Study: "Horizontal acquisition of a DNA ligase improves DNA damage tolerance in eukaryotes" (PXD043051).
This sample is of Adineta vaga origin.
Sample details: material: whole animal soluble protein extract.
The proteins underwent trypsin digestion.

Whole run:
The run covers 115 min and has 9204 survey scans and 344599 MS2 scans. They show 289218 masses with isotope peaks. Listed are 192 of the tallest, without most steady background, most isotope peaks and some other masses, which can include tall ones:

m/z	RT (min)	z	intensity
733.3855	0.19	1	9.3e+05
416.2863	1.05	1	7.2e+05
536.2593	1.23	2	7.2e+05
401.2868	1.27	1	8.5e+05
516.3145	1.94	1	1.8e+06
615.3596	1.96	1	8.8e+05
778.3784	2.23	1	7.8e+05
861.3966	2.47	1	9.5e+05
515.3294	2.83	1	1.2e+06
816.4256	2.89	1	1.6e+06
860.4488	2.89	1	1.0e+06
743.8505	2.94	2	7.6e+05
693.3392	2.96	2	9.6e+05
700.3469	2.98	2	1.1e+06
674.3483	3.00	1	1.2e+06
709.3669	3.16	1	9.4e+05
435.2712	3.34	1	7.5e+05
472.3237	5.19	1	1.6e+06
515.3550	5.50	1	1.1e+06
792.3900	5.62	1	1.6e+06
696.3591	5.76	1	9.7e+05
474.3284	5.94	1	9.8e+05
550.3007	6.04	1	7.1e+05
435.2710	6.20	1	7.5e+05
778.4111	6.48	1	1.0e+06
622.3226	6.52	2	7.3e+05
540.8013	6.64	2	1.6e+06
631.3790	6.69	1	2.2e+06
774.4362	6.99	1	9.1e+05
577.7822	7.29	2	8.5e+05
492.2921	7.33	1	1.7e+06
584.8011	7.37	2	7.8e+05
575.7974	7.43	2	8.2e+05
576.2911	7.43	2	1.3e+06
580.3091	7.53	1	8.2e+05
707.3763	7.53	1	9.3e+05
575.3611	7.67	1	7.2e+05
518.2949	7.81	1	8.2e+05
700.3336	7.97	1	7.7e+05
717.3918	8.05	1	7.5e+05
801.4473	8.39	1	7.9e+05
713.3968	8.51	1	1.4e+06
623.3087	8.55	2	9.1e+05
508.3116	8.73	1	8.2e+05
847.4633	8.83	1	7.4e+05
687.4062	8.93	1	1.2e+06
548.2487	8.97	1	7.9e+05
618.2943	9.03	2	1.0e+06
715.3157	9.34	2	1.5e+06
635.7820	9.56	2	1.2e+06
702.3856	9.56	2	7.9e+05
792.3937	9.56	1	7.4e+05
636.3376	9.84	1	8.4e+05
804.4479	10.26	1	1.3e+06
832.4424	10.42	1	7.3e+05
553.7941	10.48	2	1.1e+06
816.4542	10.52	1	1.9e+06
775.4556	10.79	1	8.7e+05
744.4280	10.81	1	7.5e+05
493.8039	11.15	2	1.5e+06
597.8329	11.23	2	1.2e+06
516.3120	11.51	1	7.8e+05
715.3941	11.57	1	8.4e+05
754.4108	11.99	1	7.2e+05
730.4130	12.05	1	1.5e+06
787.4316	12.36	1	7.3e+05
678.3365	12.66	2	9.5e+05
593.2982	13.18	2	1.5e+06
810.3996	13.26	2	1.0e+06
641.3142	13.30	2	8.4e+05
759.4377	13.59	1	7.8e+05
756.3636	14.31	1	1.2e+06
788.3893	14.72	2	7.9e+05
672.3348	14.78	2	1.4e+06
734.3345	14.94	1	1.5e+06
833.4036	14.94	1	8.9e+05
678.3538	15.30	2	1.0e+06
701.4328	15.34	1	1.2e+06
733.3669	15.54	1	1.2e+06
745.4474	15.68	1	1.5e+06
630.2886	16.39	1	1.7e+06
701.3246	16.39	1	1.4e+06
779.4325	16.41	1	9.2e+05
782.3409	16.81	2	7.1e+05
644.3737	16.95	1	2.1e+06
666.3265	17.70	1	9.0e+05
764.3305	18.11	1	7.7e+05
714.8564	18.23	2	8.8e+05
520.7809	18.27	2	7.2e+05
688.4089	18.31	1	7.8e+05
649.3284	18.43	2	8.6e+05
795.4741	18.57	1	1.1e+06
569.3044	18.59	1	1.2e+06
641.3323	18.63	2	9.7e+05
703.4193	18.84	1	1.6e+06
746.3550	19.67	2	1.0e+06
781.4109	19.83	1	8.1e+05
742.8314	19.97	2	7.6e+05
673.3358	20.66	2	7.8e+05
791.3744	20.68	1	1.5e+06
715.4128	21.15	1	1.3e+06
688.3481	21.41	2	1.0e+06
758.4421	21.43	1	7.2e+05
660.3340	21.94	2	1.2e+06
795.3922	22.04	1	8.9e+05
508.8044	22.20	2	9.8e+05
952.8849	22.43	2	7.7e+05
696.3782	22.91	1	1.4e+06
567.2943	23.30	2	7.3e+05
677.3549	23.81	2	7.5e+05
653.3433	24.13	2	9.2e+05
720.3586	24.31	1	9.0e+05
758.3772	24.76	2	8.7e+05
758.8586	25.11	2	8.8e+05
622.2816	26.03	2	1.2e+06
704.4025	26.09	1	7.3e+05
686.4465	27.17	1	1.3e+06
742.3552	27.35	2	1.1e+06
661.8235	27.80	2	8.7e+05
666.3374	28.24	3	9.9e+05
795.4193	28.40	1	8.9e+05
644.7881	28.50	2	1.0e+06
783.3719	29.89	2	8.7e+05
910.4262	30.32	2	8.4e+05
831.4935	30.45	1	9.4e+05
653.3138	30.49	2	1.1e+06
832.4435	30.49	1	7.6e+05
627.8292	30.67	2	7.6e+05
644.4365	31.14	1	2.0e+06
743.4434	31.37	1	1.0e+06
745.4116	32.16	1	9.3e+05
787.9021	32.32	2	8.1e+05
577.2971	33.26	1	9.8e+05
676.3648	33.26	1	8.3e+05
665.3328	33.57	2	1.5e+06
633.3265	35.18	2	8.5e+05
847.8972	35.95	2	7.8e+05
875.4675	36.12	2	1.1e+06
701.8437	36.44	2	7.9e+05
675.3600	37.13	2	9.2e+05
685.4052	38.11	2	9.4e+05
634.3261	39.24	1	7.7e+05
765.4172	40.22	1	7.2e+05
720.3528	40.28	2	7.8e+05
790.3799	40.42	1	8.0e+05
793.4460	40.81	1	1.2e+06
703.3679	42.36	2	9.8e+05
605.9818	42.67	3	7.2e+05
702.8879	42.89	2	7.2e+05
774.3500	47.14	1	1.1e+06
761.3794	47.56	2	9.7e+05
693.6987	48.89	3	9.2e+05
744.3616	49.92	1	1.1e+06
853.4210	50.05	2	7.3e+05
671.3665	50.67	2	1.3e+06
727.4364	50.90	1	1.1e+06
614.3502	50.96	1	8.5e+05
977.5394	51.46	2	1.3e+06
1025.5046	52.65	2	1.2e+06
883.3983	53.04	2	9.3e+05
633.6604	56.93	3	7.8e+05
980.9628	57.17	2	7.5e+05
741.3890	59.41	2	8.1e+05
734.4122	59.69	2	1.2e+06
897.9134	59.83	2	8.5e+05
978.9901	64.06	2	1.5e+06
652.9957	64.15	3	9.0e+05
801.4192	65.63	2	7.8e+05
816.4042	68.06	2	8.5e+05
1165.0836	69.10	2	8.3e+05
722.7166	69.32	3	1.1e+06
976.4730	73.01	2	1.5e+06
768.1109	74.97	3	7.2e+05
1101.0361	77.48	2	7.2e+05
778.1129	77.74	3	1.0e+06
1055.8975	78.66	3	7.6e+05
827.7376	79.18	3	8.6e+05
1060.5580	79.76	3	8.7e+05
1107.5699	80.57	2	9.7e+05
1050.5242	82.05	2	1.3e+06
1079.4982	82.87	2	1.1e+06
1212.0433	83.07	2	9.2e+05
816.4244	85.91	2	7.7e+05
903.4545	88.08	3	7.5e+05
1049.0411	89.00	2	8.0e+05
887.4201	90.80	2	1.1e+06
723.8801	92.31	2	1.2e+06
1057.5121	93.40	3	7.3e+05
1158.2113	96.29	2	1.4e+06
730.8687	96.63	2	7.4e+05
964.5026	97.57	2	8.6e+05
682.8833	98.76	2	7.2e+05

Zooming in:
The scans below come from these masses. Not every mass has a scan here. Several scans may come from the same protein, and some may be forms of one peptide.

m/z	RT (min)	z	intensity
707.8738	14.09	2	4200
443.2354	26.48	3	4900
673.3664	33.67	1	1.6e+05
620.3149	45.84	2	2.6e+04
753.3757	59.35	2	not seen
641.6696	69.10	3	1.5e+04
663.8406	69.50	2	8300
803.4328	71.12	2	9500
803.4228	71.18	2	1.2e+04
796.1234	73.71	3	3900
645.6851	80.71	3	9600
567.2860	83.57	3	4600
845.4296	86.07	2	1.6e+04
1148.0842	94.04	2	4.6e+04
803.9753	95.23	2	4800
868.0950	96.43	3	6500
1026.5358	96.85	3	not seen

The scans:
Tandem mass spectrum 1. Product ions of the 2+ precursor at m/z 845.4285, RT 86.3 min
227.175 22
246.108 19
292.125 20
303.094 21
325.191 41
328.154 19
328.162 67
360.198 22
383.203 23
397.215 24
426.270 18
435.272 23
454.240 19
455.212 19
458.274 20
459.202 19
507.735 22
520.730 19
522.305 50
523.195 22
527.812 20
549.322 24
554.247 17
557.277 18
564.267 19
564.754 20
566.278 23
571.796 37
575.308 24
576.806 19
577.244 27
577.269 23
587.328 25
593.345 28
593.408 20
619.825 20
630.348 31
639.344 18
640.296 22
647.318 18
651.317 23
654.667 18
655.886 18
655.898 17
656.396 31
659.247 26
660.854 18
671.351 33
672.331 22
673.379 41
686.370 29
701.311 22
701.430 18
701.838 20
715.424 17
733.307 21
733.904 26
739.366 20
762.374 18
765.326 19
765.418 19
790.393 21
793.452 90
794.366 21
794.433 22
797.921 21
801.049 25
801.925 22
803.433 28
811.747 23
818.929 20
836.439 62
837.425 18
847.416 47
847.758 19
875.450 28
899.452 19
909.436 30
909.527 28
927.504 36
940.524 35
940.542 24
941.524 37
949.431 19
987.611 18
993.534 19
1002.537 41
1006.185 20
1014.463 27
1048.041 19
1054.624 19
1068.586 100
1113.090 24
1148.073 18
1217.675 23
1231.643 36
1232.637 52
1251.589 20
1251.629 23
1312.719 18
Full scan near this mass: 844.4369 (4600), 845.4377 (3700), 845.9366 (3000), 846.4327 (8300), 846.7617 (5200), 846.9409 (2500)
Peak labels:
435.272  y3 +FLR
593.345  y5 +SA
793.452  y7 +SL
940.524  y8 +F
1068.586  y9 +Q
1231.643  y10 +Y
328.162  b3 +VNN
459.202  b4 +M
941.524  y8 M+1
1232.637  y10 M+1
Peptide matches:
1) VNNMYQFSLSAFLR 98%
Protein: a variant or close relative of Cytoplasmic dynein 2 heavy chain 1 (XAT740_LOCUS18545, A0A814PFK8, Adineta ricciae)

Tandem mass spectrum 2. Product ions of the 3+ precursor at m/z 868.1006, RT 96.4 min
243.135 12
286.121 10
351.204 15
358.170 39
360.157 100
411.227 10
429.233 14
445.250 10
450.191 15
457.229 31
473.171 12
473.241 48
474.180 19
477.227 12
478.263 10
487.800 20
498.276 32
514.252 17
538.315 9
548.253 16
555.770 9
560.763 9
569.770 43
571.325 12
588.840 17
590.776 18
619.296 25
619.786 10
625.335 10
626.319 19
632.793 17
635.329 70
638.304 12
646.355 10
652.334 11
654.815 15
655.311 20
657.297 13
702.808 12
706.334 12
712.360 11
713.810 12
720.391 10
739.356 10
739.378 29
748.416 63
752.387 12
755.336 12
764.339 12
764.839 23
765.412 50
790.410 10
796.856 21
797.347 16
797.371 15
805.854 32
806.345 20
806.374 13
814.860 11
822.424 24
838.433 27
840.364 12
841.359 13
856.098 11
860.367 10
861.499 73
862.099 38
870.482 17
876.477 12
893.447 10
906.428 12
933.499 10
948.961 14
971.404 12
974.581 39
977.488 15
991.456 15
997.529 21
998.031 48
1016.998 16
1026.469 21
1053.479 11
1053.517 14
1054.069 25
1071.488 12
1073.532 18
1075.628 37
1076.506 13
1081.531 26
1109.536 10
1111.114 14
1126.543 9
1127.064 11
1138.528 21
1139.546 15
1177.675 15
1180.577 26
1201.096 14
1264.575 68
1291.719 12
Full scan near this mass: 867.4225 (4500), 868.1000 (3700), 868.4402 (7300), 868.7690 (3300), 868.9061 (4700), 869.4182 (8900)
Peak labels:
478.263  y4
625.335  y5 +F
739.378  y6 +N
838.433  y7 +V
1081.531  y9 +NE
1180.577  y10 +V
652.334  b6
765.412  b7 +L
977.488  b9 +PD
862.099  parent-NH3+++
Peptide matches:
1) NPTPELLPDMEAIVNEVNFTTTR as its M+1 isotope 85%
Protein: a variant or close relative of Cytoplasmic dynein 2 heavy chain 1 (XAT740_LOCUS18545, A0A814PFK8, Adineta ricciae)

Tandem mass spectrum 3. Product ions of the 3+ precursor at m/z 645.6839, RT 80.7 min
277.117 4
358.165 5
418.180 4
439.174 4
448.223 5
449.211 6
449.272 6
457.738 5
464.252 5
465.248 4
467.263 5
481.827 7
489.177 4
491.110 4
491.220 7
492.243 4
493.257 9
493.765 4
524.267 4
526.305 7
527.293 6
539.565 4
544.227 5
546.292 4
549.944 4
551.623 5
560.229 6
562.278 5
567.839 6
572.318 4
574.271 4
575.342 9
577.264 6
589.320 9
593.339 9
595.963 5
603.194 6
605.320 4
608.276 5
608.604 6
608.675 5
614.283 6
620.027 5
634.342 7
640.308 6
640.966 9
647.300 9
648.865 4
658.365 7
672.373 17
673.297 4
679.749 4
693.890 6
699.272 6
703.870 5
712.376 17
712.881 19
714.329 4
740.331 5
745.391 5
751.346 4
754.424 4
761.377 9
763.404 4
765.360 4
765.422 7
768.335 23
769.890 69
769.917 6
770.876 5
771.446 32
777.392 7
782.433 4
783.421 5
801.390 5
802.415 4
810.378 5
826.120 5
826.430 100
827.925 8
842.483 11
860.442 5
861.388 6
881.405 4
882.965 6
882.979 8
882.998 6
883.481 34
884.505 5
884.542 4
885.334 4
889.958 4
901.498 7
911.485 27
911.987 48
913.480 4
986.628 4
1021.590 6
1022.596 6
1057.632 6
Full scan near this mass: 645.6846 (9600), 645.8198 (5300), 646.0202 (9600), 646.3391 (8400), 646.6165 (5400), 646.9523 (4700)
Peak labels:
658.365  y5
771.446  y6 +L
884.542  y7 +L
1021.590  y8 +H
567.839  y9++ +L
712.376  y11++ +EC[Carbamidomethyl]
769.890  y12++ +D
826.430  y13++ +L
882.979  y14++ +I
911.485  y15++ +G
801.390  b7
527.293  y4-NH3
754.424  y6-NH3
703.870  y11-NH3++
761.377  y12-NH3++
524.267  internal-C[Carbamidomethyl]LHL
712.881  y11++ M+1
911.987  y15++ M+1
1022.596  y8 M+1
Peptide matches:
1) LGILDEC[Carbamidomethyl]LHLLNQIQR 99%
Protein: a variant or close relative of Cytoplasmic dynein 2 heavy chain 1 (XAT740_LOCUS18545, A0A814PFK8, Adineta ricciae)

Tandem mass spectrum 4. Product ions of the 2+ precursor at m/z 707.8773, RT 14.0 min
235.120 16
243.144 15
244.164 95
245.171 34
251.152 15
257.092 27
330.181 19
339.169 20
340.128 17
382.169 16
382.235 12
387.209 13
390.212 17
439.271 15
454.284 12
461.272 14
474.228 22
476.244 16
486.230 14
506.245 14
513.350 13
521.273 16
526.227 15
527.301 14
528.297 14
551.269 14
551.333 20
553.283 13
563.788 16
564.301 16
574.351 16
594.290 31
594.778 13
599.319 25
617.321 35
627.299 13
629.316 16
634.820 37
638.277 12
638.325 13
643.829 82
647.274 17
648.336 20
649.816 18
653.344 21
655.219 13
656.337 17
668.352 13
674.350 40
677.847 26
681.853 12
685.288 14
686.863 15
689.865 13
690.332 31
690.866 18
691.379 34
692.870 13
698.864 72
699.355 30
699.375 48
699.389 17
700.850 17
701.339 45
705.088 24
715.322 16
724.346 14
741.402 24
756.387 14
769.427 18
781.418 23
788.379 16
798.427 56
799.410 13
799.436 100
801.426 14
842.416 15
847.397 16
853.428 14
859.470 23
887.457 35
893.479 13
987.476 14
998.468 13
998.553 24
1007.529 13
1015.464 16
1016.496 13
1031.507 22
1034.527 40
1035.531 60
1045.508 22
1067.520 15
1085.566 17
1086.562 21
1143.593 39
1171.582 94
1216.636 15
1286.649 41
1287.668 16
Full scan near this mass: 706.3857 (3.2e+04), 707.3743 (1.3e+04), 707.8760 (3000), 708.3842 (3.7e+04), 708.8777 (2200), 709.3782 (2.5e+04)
Peak labels:
244.164  y2 +PK
528.297  y4 +FH
741.402  y6 +NV
798.427  y7 +G
998.553  y9 +SI
1085.566  y10 +S
330.181  b3 +SNK
617.321  b6 +SSI
674.350  b7 +G
788.379  b8 +N
887.457  b9 +V
1034.527  b10 +F
1171.582  b11 +H
634.820  b12++ +P
486.230  b5-H2O
599.319  b6-H2O
656.337  b7-H2O
1143.593  a11
698.864  parent-H2O++
699.355  parent-NH3++
1086.562  y10 M+1
Peptide matches:
1) SNKSSIGNVFHPK 99%
Protein: a variant or close relative of Cytoplasmic dynein 2 heavy chain 1 (XAT740_LOCUS18545, A0A814PFK8, Adineta ricciae)

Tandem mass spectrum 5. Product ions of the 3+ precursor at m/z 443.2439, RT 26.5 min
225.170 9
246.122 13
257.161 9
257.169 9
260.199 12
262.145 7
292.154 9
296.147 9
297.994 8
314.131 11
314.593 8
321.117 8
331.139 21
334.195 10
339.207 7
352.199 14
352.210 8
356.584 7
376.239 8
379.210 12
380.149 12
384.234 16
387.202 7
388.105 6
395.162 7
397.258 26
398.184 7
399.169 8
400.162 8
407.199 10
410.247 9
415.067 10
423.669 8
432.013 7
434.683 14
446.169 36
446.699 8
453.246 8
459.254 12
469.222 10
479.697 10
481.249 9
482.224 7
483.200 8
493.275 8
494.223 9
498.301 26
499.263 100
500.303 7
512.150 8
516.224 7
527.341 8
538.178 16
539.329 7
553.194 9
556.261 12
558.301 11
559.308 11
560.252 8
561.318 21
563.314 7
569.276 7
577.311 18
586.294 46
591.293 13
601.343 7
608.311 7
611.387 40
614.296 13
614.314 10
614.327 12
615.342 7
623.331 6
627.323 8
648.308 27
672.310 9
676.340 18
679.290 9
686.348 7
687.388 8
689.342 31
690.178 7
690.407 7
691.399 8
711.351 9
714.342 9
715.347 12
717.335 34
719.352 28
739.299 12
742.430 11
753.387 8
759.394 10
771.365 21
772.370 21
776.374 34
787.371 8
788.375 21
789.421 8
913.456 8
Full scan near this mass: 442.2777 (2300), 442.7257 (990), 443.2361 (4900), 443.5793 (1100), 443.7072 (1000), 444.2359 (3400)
Peak labels:
260.199  y2 +LK
397.258  y3 +H
498.301  y4 +T
611.387  y5 +L
742.430  y6 +M
384.234  b3 +RLN
499.263  b4 +D
586.294  b5 +S
717.335  b6 +M
577.311  y10-H2O++
481.249  b4-H2O
569.276  b5-NH3
407.199  b7-NH3++
913.456  b8-H2O
558.301  a5
689.342  a6
352.199  internal-LTH
Peptide matches:
1) RLNDSMLTHLK 98%
Protein: a variant or close relative of Cytoplasmic dynein 2 heavy chain 1 (XAT740_LOCUS18545, A0A814PFK8, Adineta ricciae)

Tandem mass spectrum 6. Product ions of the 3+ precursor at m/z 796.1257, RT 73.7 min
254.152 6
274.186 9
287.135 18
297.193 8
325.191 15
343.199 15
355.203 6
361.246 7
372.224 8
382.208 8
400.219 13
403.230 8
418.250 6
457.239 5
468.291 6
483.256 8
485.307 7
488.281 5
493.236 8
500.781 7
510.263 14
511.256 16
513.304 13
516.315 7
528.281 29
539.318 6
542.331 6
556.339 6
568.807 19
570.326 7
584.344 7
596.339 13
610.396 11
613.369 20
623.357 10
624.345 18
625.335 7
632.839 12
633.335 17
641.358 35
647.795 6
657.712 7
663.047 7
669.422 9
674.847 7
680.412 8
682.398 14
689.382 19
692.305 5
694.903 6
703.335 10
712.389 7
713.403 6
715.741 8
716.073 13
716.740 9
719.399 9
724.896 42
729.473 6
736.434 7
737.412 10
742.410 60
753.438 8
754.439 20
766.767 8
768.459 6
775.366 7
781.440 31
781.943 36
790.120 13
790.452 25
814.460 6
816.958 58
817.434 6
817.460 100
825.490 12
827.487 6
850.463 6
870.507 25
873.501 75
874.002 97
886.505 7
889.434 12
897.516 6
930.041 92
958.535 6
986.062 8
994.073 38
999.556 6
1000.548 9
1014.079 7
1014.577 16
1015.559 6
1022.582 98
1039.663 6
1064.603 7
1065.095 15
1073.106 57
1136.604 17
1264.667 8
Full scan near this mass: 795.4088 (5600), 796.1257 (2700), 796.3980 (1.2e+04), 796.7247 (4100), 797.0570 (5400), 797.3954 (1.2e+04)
Peak labels:
274.186  y2 +VR
403.230  y3 +E
516.315  y4 +L
742.410  y6 +PE
870.507  y7 +K
999.556  y8 +E
1136.604  y9 +H
568.807  y9++
1264.667  y10 +Q
632.839  y10++
689.382  y11++ +I
724.896  y12++ +A
781.440  y13++ +I
816.958  y14++ +A
873.501  y15++ +L
930.041  y16++ +L
994.073  y17++ +Q
1022.582  y18++ +G
1073.106  y19++ +T
715.741  y19+++
753.438  y20+++ +L
343.199  b4
400.219  b5 +G
528.281  b6 +Q
641.358  b7 +L
754.439  b8 +L
825.490  b9 +A
1014.079  y18-NH3++
1064.603  y19-NH3++
325.191  b4-H2O
382.208  b5-H2O
510.263  b6-H2O
511.256  b6-NH3
623.357  b7-H2O
736.434  b8-H2O
814.460  b16-NH3++
372.224  a5
613.369  a7
790.120  parent-H2O+++
790.452  parent-NH3+++
287.135  internal-TGQ
633.335  y10++ M+1
716.073  y19+++ M+1
781.943  y13++ M+1
817.460  y14++ M+1
874.002  y15++ M+1
1014.577  y18-NH3++ M+1
Peptide matches:
1) AGLTGQLLAIAIQHEKPELEVR 98%
Protein: a variant or close relative of Cytoplasmic dynein 2 heavy chain 1 (XAT740_LOCUS18545, A0A814PFK8, Adineta ricciae)

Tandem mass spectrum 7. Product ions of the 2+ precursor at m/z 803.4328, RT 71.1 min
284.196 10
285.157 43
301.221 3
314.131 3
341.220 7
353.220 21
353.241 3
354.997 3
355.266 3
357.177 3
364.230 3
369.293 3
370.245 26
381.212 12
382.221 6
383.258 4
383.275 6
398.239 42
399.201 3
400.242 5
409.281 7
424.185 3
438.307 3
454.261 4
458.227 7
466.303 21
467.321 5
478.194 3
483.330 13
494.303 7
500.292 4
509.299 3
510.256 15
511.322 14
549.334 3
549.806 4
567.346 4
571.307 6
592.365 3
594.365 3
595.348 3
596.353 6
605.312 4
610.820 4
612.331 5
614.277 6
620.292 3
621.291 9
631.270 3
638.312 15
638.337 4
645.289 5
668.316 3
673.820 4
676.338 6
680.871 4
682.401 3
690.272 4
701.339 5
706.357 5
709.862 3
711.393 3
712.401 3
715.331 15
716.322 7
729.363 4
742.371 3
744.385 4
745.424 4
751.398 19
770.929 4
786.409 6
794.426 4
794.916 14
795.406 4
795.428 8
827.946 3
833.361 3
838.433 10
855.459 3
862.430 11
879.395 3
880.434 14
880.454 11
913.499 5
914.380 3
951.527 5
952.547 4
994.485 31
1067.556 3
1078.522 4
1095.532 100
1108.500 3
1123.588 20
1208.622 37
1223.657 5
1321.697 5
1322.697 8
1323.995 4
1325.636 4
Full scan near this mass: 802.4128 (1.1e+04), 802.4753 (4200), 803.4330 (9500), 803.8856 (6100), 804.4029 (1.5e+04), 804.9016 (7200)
Peak labels: no ion series assigned
Peptide matches: not identified

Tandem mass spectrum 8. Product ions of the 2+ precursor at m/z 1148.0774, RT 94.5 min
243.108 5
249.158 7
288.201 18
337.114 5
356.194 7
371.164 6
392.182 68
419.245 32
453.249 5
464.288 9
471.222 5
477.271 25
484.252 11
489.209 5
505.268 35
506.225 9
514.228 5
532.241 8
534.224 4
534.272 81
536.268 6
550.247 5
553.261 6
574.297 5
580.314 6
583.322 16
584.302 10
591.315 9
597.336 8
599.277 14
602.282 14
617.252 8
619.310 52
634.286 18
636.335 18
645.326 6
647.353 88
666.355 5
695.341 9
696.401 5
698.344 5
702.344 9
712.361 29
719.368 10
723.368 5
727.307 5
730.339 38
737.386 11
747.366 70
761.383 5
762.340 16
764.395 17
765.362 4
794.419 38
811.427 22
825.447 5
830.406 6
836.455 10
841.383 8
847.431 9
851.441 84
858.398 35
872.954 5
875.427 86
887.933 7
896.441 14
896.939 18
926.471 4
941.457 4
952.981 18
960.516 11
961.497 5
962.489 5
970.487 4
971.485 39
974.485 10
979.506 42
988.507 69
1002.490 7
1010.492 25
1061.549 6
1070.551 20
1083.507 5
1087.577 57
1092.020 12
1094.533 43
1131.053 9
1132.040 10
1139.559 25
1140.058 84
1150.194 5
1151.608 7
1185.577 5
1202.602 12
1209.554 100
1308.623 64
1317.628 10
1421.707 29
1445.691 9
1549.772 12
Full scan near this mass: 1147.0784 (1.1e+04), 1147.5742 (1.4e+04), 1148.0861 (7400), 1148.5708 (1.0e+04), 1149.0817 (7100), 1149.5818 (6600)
Peak labels:
288.201  y2 +LR
952.981  y16++
489.209  b4
602.282  b5 +I
730.339  b6 +Q
858.398  b7 +Q
971.485  b8 +I
1070.551  b9 +V
1317.628  b11 +C[Carbamidomethyl]S
841.383  b7-NH3
830.406  a7
Peptide matches:
1) YHSTIQQIVC[Carbamidomethyl]SLMNTDLLR as its M+3 isotope 30%
2) YHSTIQQIVC[Carbamidomethyl]SLMN[Deamidated]TDLLR as its M+2 isotope 15%
Deamidation and a 13C precursor both add about 1 Da.
Protein: a variant or close relative of Cytoplasmic dynein 2 heavy chain 1 (XAT740_LOCUS18545, A0A814PFK8, Adineta ricciae), if the peptide is right

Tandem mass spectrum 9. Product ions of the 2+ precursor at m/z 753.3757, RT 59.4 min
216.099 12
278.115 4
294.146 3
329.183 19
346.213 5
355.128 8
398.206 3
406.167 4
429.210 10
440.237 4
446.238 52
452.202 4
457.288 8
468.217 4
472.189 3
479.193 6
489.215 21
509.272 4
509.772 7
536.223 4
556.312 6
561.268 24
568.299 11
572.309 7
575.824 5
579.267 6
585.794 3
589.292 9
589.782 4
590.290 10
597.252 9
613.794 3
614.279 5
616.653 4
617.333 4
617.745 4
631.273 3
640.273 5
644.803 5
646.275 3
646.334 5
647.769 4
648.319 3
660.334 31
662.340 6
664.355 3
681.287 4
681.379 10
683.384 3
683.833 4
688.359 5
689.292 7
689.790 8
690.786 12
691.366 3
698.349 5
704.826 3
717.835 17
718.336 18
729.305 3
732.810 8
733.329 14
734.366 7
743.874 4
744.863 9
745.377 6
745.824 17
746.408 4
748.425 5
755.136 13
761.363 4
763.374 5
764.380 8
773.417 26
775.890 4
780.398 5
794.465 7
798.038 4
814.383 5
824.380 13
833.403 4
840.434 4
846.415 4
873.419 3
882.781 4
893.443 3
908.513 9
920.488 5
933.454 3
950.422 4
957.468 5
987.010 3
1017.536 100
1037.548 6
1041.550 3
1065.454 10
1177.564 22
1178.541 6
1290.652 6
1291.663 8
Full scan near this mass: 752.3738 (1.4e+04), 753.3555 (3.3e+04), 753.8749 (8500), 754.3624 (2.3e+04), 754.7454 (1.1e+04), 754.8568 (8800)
Peak labels:
446.238  y4
561.268  y5 +D
660.334  y6 +V
773.417  y7 +L
920.488  y8 +F
1017.536  y9 +P
509.272  y9++
1177.564  y10 +C[Carbamidomethyl]
589.292  y10++
1290.652  y11 +L
216.099  b2 +SQ
329.183  b3 +L
489.215  b4 +C[Carbamidomethyl]
733.329  b6 +PF
846.415  b7 +L
429.210  y4-NH3
472.189  b4-NH3
744.863  parent-NH3++
572.309  internal-PFLVD
1291.663  y11 M+1
Peptide matches:
1) SQLC[Carbamidomethyl]PFLVDPSSR 99%
Protein: a variant or close relative of Cytoplasmic dynein 2 heavy chain 1 (XAT740_LOCUS18545, A0A814PFK8, Adineta ricciae)

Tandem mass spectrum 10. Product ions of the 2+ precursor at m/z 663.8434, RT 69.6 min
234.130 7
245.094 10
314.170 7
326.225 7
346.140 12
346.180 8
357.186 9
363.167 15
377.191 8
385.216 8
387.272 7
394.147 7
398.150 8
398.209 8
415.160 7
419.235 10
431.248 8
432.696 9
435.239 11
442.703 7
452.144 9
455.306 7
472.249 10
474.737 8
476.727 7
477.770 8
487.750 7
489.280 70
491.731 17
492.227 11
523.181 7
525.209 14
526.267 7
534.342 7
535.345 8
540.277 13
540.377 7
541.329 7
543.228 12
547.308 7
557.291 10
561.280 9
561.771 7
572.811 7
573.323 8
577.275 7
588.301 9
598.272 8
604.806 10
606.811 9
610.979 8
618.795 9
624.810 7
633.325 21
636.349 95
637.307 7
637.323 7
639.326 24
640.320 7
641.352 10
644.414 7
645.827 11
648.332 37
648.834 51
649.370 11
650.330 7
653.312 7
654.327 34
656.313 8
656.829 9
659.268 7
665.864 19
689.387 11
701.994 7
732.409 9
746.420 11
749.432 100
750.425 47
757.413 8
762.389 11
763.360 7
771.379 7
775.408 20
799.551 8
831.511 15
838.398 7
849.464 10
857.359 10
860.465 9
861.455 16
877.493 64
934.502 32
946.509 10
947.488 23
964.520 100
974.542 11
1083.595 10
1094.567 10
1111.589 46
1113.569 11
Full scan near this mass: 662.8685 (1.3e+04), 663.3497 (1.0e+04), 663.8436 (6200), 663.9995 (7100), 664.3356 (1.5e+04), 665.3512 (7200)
Peak labels:
489.280  y4
636.349  y5 +F
749.432  y6 +L
877.493  y7 +Q
964.520  y8 +S
1111.589  y9 +F
363.167  b3 +TNF
385.216  y3-NH3
472.249  y4-NH3
732.409  y6-NH3
860.465  y7-NH3
946.509  y8-H2O
947.488  y8-NH3
1094.567  y9-NH3
604.806  y10-NH3++
346.140  b3-NH3
Peptide matches:
1) TNFSQLFSNLR 99%
Protein: a variant or close relative of Cytoplasmic dynein 2 heavy chain 1 (XAT740_LOCUS18545, A0A814PFK8, Adineta ricciae)

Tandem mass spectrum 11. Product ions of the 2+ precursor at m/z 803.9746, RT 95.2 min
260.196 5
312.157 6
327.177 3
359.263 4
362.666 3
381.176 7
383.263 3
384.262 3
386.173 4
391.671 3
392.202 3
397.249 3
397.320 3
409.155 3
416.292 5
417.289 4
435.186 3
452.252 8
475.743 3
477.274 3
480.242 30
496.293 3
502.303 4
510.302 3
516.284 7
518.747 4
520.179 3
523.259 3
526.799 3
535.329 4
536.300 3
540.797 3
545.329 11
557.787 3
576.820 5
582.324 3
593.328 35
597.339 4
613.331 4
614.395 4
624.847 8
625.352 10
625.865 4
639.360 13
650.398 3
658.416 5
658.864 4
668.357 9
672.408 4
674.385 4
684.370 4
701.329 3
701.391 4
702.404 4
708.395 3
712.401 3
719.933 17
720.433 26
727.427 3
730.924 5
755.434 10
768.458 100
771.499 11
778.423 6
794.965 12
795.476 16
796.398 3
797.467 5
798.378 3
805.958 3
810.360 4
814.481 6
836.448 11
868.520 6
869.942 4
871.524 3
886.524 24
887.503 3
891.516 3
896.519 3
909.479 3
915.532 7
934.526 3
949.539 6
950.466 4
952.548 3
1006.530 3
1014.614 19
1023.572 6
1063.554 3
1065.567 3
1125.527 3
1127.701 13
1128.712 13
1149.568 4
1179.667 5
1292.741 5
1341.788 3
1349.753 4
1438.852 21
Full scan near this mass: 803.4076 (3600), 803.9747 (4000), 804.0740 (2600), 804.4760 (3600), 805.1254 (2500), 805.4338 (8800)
Peak labels:
260.196  y2 +LK
359.263  y3 +V
416.292  y4 +G
545.329  y5 +E
658.416  y6 +L
771.499  y7 +I
886.524  y8 +D
1014.614  y9 +K
1127.701  y10 +I
1341.788  y12 +DV
1438.852  y13 +P
719.933  y13++
768.458  y14++ +P
381.176  b4
480.242  b5 +V
593.328  b6 +I
836.448  b8 +KD
949.539  b9 +I
624.847  b12++ +LEG
674.385  b13++ +V
730.924  b14++ +L
868.520  y8-H2O
452.252  a5
794.965  parent-H2O++
795.476  parent-NH3++
312.157  internal-PDV
668.357  internal-PDVIKD
625.352  b12++ M+1
720.433  y13++ M+1
1128.712  y10 M+1
Peptide matches:
1) APPDVIKDILEGVLK 99%
Protein: a variant or close relative of Cytoplasmic dynein 2 heavy chain 1 (XAT740_LOCUS18545, A0A814PFK8, Adineta ricciae)

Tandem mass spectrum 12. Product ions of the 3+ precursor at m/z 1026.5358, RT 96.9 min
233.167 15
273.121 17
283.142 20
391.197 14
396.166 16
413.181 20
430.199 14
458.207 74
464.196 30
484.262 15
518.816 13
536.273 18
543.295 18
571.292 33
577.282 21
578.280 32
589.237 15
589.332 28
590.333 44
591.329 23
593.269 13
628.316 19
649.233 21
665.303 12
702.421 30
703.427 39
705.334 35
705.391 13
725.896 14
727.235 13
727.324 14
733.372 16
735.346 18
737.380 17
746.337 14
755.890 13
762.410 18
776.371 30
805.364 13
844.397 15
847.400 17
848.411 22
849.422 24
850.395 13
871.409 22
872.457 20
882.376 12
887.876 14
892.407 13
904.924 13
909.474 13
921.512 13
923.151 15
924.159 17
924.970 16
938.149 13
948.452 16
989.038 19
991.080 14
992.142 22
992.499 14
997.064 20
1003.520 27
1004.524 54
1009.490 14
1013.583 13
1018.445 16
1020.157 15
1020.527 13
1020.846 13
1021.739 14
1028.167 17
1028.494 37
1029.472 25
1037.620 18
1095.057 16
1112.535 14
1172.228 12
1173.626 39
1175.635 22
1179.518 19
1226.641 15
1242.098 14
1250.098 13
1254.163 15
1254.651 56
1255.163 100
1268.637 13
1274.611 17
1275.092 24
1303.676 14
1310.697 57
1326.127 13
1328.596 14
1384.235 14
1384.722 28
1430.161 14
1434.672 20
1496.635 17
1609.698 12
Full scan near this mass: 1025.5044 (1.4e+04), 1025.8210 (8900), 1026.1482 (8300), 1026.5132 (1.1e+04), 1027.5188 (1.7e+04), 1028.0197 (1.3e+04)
Peak labels:
518.816  y9++
762.410  y14++
1254.163  y23++
1310.697  y24++ +I
1384.235  y25++ +F
923.151  y25+++
458.207  b3 +FYF
571.292  b4 +I
628.316  b5 +G
1328.596  b11
283.142  a2
543.295  a4
1020.527  parent-H2O+++
1020.846  parent-NH3+++
Peptide matches:
1) FYFIGDDDLLEILGQSTNPTVIQTHLK 90%
Protein: a variant or close relative of Cytoplasmic dynein 2 heavy chain 1 (XAT740_LOCUS18545, A0A814PFK8, Adineta ricciae)

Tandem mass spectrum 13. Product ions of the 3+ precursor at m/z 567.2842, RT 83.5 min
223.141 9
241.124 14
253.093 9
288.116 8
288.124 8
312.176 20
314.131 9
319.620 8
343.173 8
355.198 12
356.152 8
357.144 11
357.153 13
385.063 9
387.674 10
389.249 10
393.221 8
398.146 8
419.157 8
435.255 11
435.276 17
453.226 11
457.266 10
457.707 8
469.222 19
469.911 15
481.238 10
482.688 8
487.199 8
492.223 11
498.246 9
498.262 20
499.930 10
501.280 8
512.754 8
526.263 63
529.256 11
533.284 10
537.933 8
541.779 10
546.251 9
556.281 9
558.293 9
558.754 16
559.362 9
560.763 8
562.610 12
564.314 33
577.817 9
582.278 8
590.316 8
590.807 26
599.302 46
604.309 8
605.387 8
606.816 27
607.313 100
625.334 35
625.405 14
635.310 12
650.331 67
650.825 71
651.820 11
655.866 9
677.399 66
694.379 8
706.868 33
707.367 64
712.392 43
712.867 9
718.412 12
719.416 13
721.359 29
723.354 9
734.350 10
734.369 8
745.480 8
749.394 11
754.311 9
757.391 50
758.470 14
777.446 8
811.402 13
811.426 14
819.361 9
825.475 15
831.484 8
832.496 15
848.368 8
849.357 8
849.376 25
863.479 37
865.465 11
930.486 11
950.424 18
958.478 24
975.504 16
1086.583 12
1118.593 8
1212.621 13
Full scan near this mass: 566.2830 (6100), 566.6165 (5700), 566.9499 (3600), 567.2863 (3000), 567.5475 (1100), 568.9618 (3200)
Peak labels:
435.276  y3 +LFR
564.314  y4 +E
677.399  y5 +L
863.479  y6 +W
558.293  y8++ +DH
1212.621  y9 +P
606.816  y9++
650.331  y10++ +S
706.868  y11++ +L
757.391  y12++ +T
288.116  b3 +GET
819.361  b8-H2O
Peptide matches:
1) GETLSPDHWLELFR 50%
2) GETLSPDHWIELFR 50%
These differ only by I and L, which have the same mass.
Protein: a variant or close relative of Cytoplasmic dynein 2 heavy chain 1 (XAT740_LOCUS18545, A0A814PFK8, Adineta ricciae)

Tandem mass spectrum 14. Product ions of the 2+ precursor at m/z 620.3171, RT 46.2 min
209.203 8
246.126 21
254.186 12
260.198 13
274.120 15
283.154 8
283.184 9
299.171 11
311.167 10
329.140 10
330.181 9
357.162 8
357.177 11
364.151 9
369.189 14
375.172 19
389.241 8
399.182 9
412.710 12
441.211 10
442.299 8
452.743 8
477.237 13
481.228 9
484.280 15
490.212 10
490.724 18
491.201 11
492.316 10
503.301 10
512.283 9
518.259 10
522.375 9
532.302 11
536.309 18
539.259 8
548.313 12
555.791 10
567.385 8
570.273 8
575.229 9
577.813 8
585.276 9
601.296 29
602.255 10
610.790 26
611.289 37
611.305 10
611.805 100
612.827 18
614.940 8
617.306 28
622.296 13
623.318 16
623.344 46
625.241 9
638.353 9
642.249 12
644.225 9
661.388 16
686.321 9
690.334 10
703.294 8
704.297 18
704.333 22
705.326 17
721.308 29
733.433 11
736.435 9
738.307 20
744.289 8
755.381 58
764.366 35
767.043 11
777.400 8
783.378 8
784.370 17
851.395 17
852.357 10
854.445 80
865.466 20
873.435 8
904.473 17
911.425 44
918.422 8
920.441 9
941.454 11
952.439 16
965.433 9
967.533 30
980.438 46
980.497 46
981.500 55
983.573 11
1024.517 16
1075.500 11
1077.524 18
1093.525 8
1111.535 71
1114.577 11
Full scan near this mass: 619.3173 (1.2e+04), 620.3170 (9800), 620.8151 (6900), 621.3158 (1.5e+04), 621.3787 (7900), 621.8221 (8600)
Peak labels:
260.198  y2 +LK
389.241  y3 +E
536.309  y4 +F
623.344  y5 +S
736.435  y6 +L
865.466  y7 +E
980.497  y8 +D
1111.535  y9 +M
375.172  b3 +KMD
617.306  b5 +EL
704.333  b6 +S
851.395  b7 +F
980.438  b8 +E
490.724  b8++
1093.525  b9 +L
357.162  b3-H2O
686.321  b6-H2O
1075.500  b9-H2O
611.305  parent-H2O++
611.805  parent-NH3++
364.151  internal-SFE
477.237  internal-ELSF
981.500  y8 M+1
Peptide matches:
1) KMDELSFELK 99%
Protein: a variant or close relative of Cytoplasmic dynein 2 heavy chain 1 (XAT740_LOCUS18545, A0A814PFK8, Adineta ricciae)

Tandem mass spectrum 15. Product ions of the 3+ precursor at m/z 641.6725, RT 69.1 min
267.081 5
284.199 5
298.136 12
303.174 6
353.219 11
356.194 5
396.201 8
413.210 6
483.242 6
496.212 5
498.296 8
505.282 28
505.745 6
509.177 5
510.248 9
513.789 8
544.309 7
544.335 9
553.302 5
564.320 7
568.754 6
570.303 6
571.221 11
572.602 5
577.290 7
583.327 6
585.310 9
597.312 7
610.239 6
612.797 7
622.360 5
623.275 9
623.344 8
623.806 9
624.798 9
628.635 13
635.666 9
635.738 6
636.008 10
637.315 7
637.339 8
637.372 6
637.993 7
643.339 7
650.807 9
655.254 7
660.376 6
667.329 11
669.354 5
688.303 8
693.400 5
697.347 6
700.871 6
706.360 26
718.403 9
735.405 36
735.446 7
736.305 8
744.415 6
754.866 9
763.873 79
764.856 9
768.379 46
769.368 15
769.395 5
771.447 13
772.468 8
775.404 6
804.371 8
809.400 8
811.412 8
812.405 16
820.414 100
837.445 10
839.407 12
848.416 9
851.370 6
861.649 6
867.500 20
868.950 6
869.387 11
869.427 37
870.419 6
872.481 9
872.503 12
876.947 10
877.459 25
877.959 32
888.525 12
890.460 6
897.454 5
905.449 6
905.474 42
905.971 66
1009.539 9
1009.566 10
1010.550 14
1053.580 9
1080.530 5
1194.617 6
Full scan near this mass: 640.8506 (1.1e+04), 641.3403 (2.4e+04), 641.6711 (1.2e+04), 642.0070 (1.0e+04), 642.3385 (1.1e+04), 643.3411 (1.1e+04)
Peak labels:
303.174  y2 +QR
771.447  y6
872.503  y7 +T
1009.566  y8 +H
505.282  y8++
706.360  y11++ +EC[Carbamidomethyl]L
763.873  y12++ +D
820.414  y13++ +L
876.947  y14++ +I
905.474  y15++ +G
284.199  b3 +LGI
553.302  y9-NH3++
697.347  y11-H2O++
754.866  y12-H2O++
811.412  y13-H2O++
623.344  b6-H2O
635.666  parent-H2O+++
636.008  parent-NH3+++
356.194  internal-LNQ
905.971  y15++ M+1
Peptide matches:
1) LGILDEC[Carbamidomethyl]LHTLNQIQR 99%
Protein: a variant or close relative of Cytoplasmic dynein 2 heavy chain 1 (XAT740_LOCUS18545, A0A814PFK8, Adineta ricciae)

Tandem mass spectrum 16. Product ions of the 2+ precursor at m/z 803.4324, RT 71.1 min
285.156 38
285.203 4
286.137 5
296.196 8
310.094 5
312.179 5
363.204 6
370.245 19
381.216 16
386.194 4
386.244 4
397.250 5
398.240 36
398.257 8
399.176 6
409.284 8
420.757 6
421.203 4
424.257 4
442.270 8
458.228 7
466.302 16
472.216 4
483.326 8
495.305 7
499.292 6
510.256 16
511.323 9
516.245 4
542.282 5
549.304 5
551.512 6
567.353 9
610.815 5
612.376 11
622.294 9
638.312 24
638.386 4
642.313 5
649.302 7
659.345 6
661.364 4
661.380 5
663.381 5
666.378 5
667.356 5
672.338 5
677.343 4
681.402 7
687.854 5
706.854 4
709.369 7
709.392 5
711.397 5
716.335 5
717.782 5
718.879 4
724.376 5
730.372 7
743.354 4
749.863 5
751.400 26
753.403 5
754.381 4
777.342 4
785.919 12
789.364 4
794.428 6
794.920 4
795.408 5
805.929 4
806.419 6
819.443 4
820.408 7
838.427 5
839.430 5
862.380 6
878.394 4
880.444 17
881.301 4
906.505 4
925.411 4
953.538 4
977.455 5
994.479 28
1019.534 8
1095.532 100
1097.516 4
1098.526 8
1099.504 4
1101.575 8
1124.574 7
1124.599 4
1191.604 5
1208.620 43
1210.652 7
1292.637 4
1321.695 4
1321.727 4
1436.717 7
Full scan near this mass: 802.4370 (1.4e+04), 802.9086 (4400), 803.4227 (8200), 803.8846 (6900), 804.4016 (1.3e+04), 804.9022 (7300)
Peak labels: no ion series assigned
Peptide matches: unassigned

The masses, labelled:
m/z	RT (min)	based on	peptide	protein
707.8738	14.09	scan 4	SNKSSIGNVFHPK	a variant or close relative of Cytoplasmic dynein 2 heavy chain 1 (A0A814PFK8)
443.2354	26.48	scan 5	RLNDSMLTHLK	a variant or close relative of Cytoplasmic dynein 2 heavy chain 1 (A0A814PFK8)
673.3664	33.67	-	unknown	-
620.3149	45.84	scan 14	KMDELSFELK	a variant or close relative of Cytoplasmic dynein 2 heavy chain 1 (A0A814PFK8)
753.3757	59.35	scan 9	SQLC[Carbamidomethyl]PFLVDPSSR	a variant or close relative of Cytoplasmic dynein 2 heavy chain 1 (A0A814PFK8)
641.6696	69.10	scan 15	LGILDEC[Carbamidomethyl]LHTLNQIQR	a variant or close relative of Cytoplasmic dynein 2 heavy chain 1 (A0A814PFK8)
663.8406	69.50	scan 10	TNFSQLFSNLR	a variant or close relative of Cytoplasmic dynein 2 heavy chain 1 (A0A814PFK8)
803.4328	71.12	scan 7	unknown	-
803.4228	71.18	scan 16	unknown	-
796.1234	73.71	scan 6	AGLTGQLLAIAIQHEKPELEVR	a variant or close relative of Cytoplasmic dynein 2 heavy chain 1 (A0A814PFK8)
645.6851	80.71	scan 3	LGILDEC[Carbamidomethyl]LHLLNQIQR	a variant or close relative of Cytoplasmic dynein 2 heavy chain 1 (A0A814PFK8)
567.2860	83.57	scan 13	GETLSPDHWLELFR (I or L uncertain)	a variant or close relative of Cytoplasmic dynein 2 heavy chain 1 (A0A814PFK8)
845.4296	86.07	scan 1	VNNMYQFSLSAFLR	a variant or close relative of Cytoplasmic dynein 2 heavy chain 1 (A0A814PFK8)
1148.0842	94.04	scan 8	YHSTIQQIVC[Carbamidomethyl]SLMNTDLLR as its M+3 isotope (only a guess)	a variant or close relative of Cytoplasmic dynein 2 heavy chain 1 (A0A814PFK8), if the peptide is right
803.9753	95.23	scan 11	APPDVIKDILEGVLK	a variant or close relative of Cytoplasmic dynein 2 heavy chain 1 (A0A814PFK8)
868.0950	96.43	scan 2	NPTPELLPDMEAIVNEVNFTTTR as its M+1 isotope	a variant or close relative of Cytoplasmic dynein 2 heavy chain 1 (A0A814PFK8)
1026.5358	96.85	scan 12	FYFIGDDDLLEILGQSTNPTVIQTHLK	a variant or close relative of Cytoplasmic dynein 2 heavy chain 1 (A0A814PFK8)

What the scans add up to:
- Scans 1, 2, 3, 4, 5, 6, 9, 10, 11, 12, 13, 14 and 15: 13 peptides of Cytoplasmic dynein 2 heavy chain 1 (XAT740_LOCUS18545, A0A814PFK8, Adineta ricciae) or of its close relatives. Scan 8 may belong here too.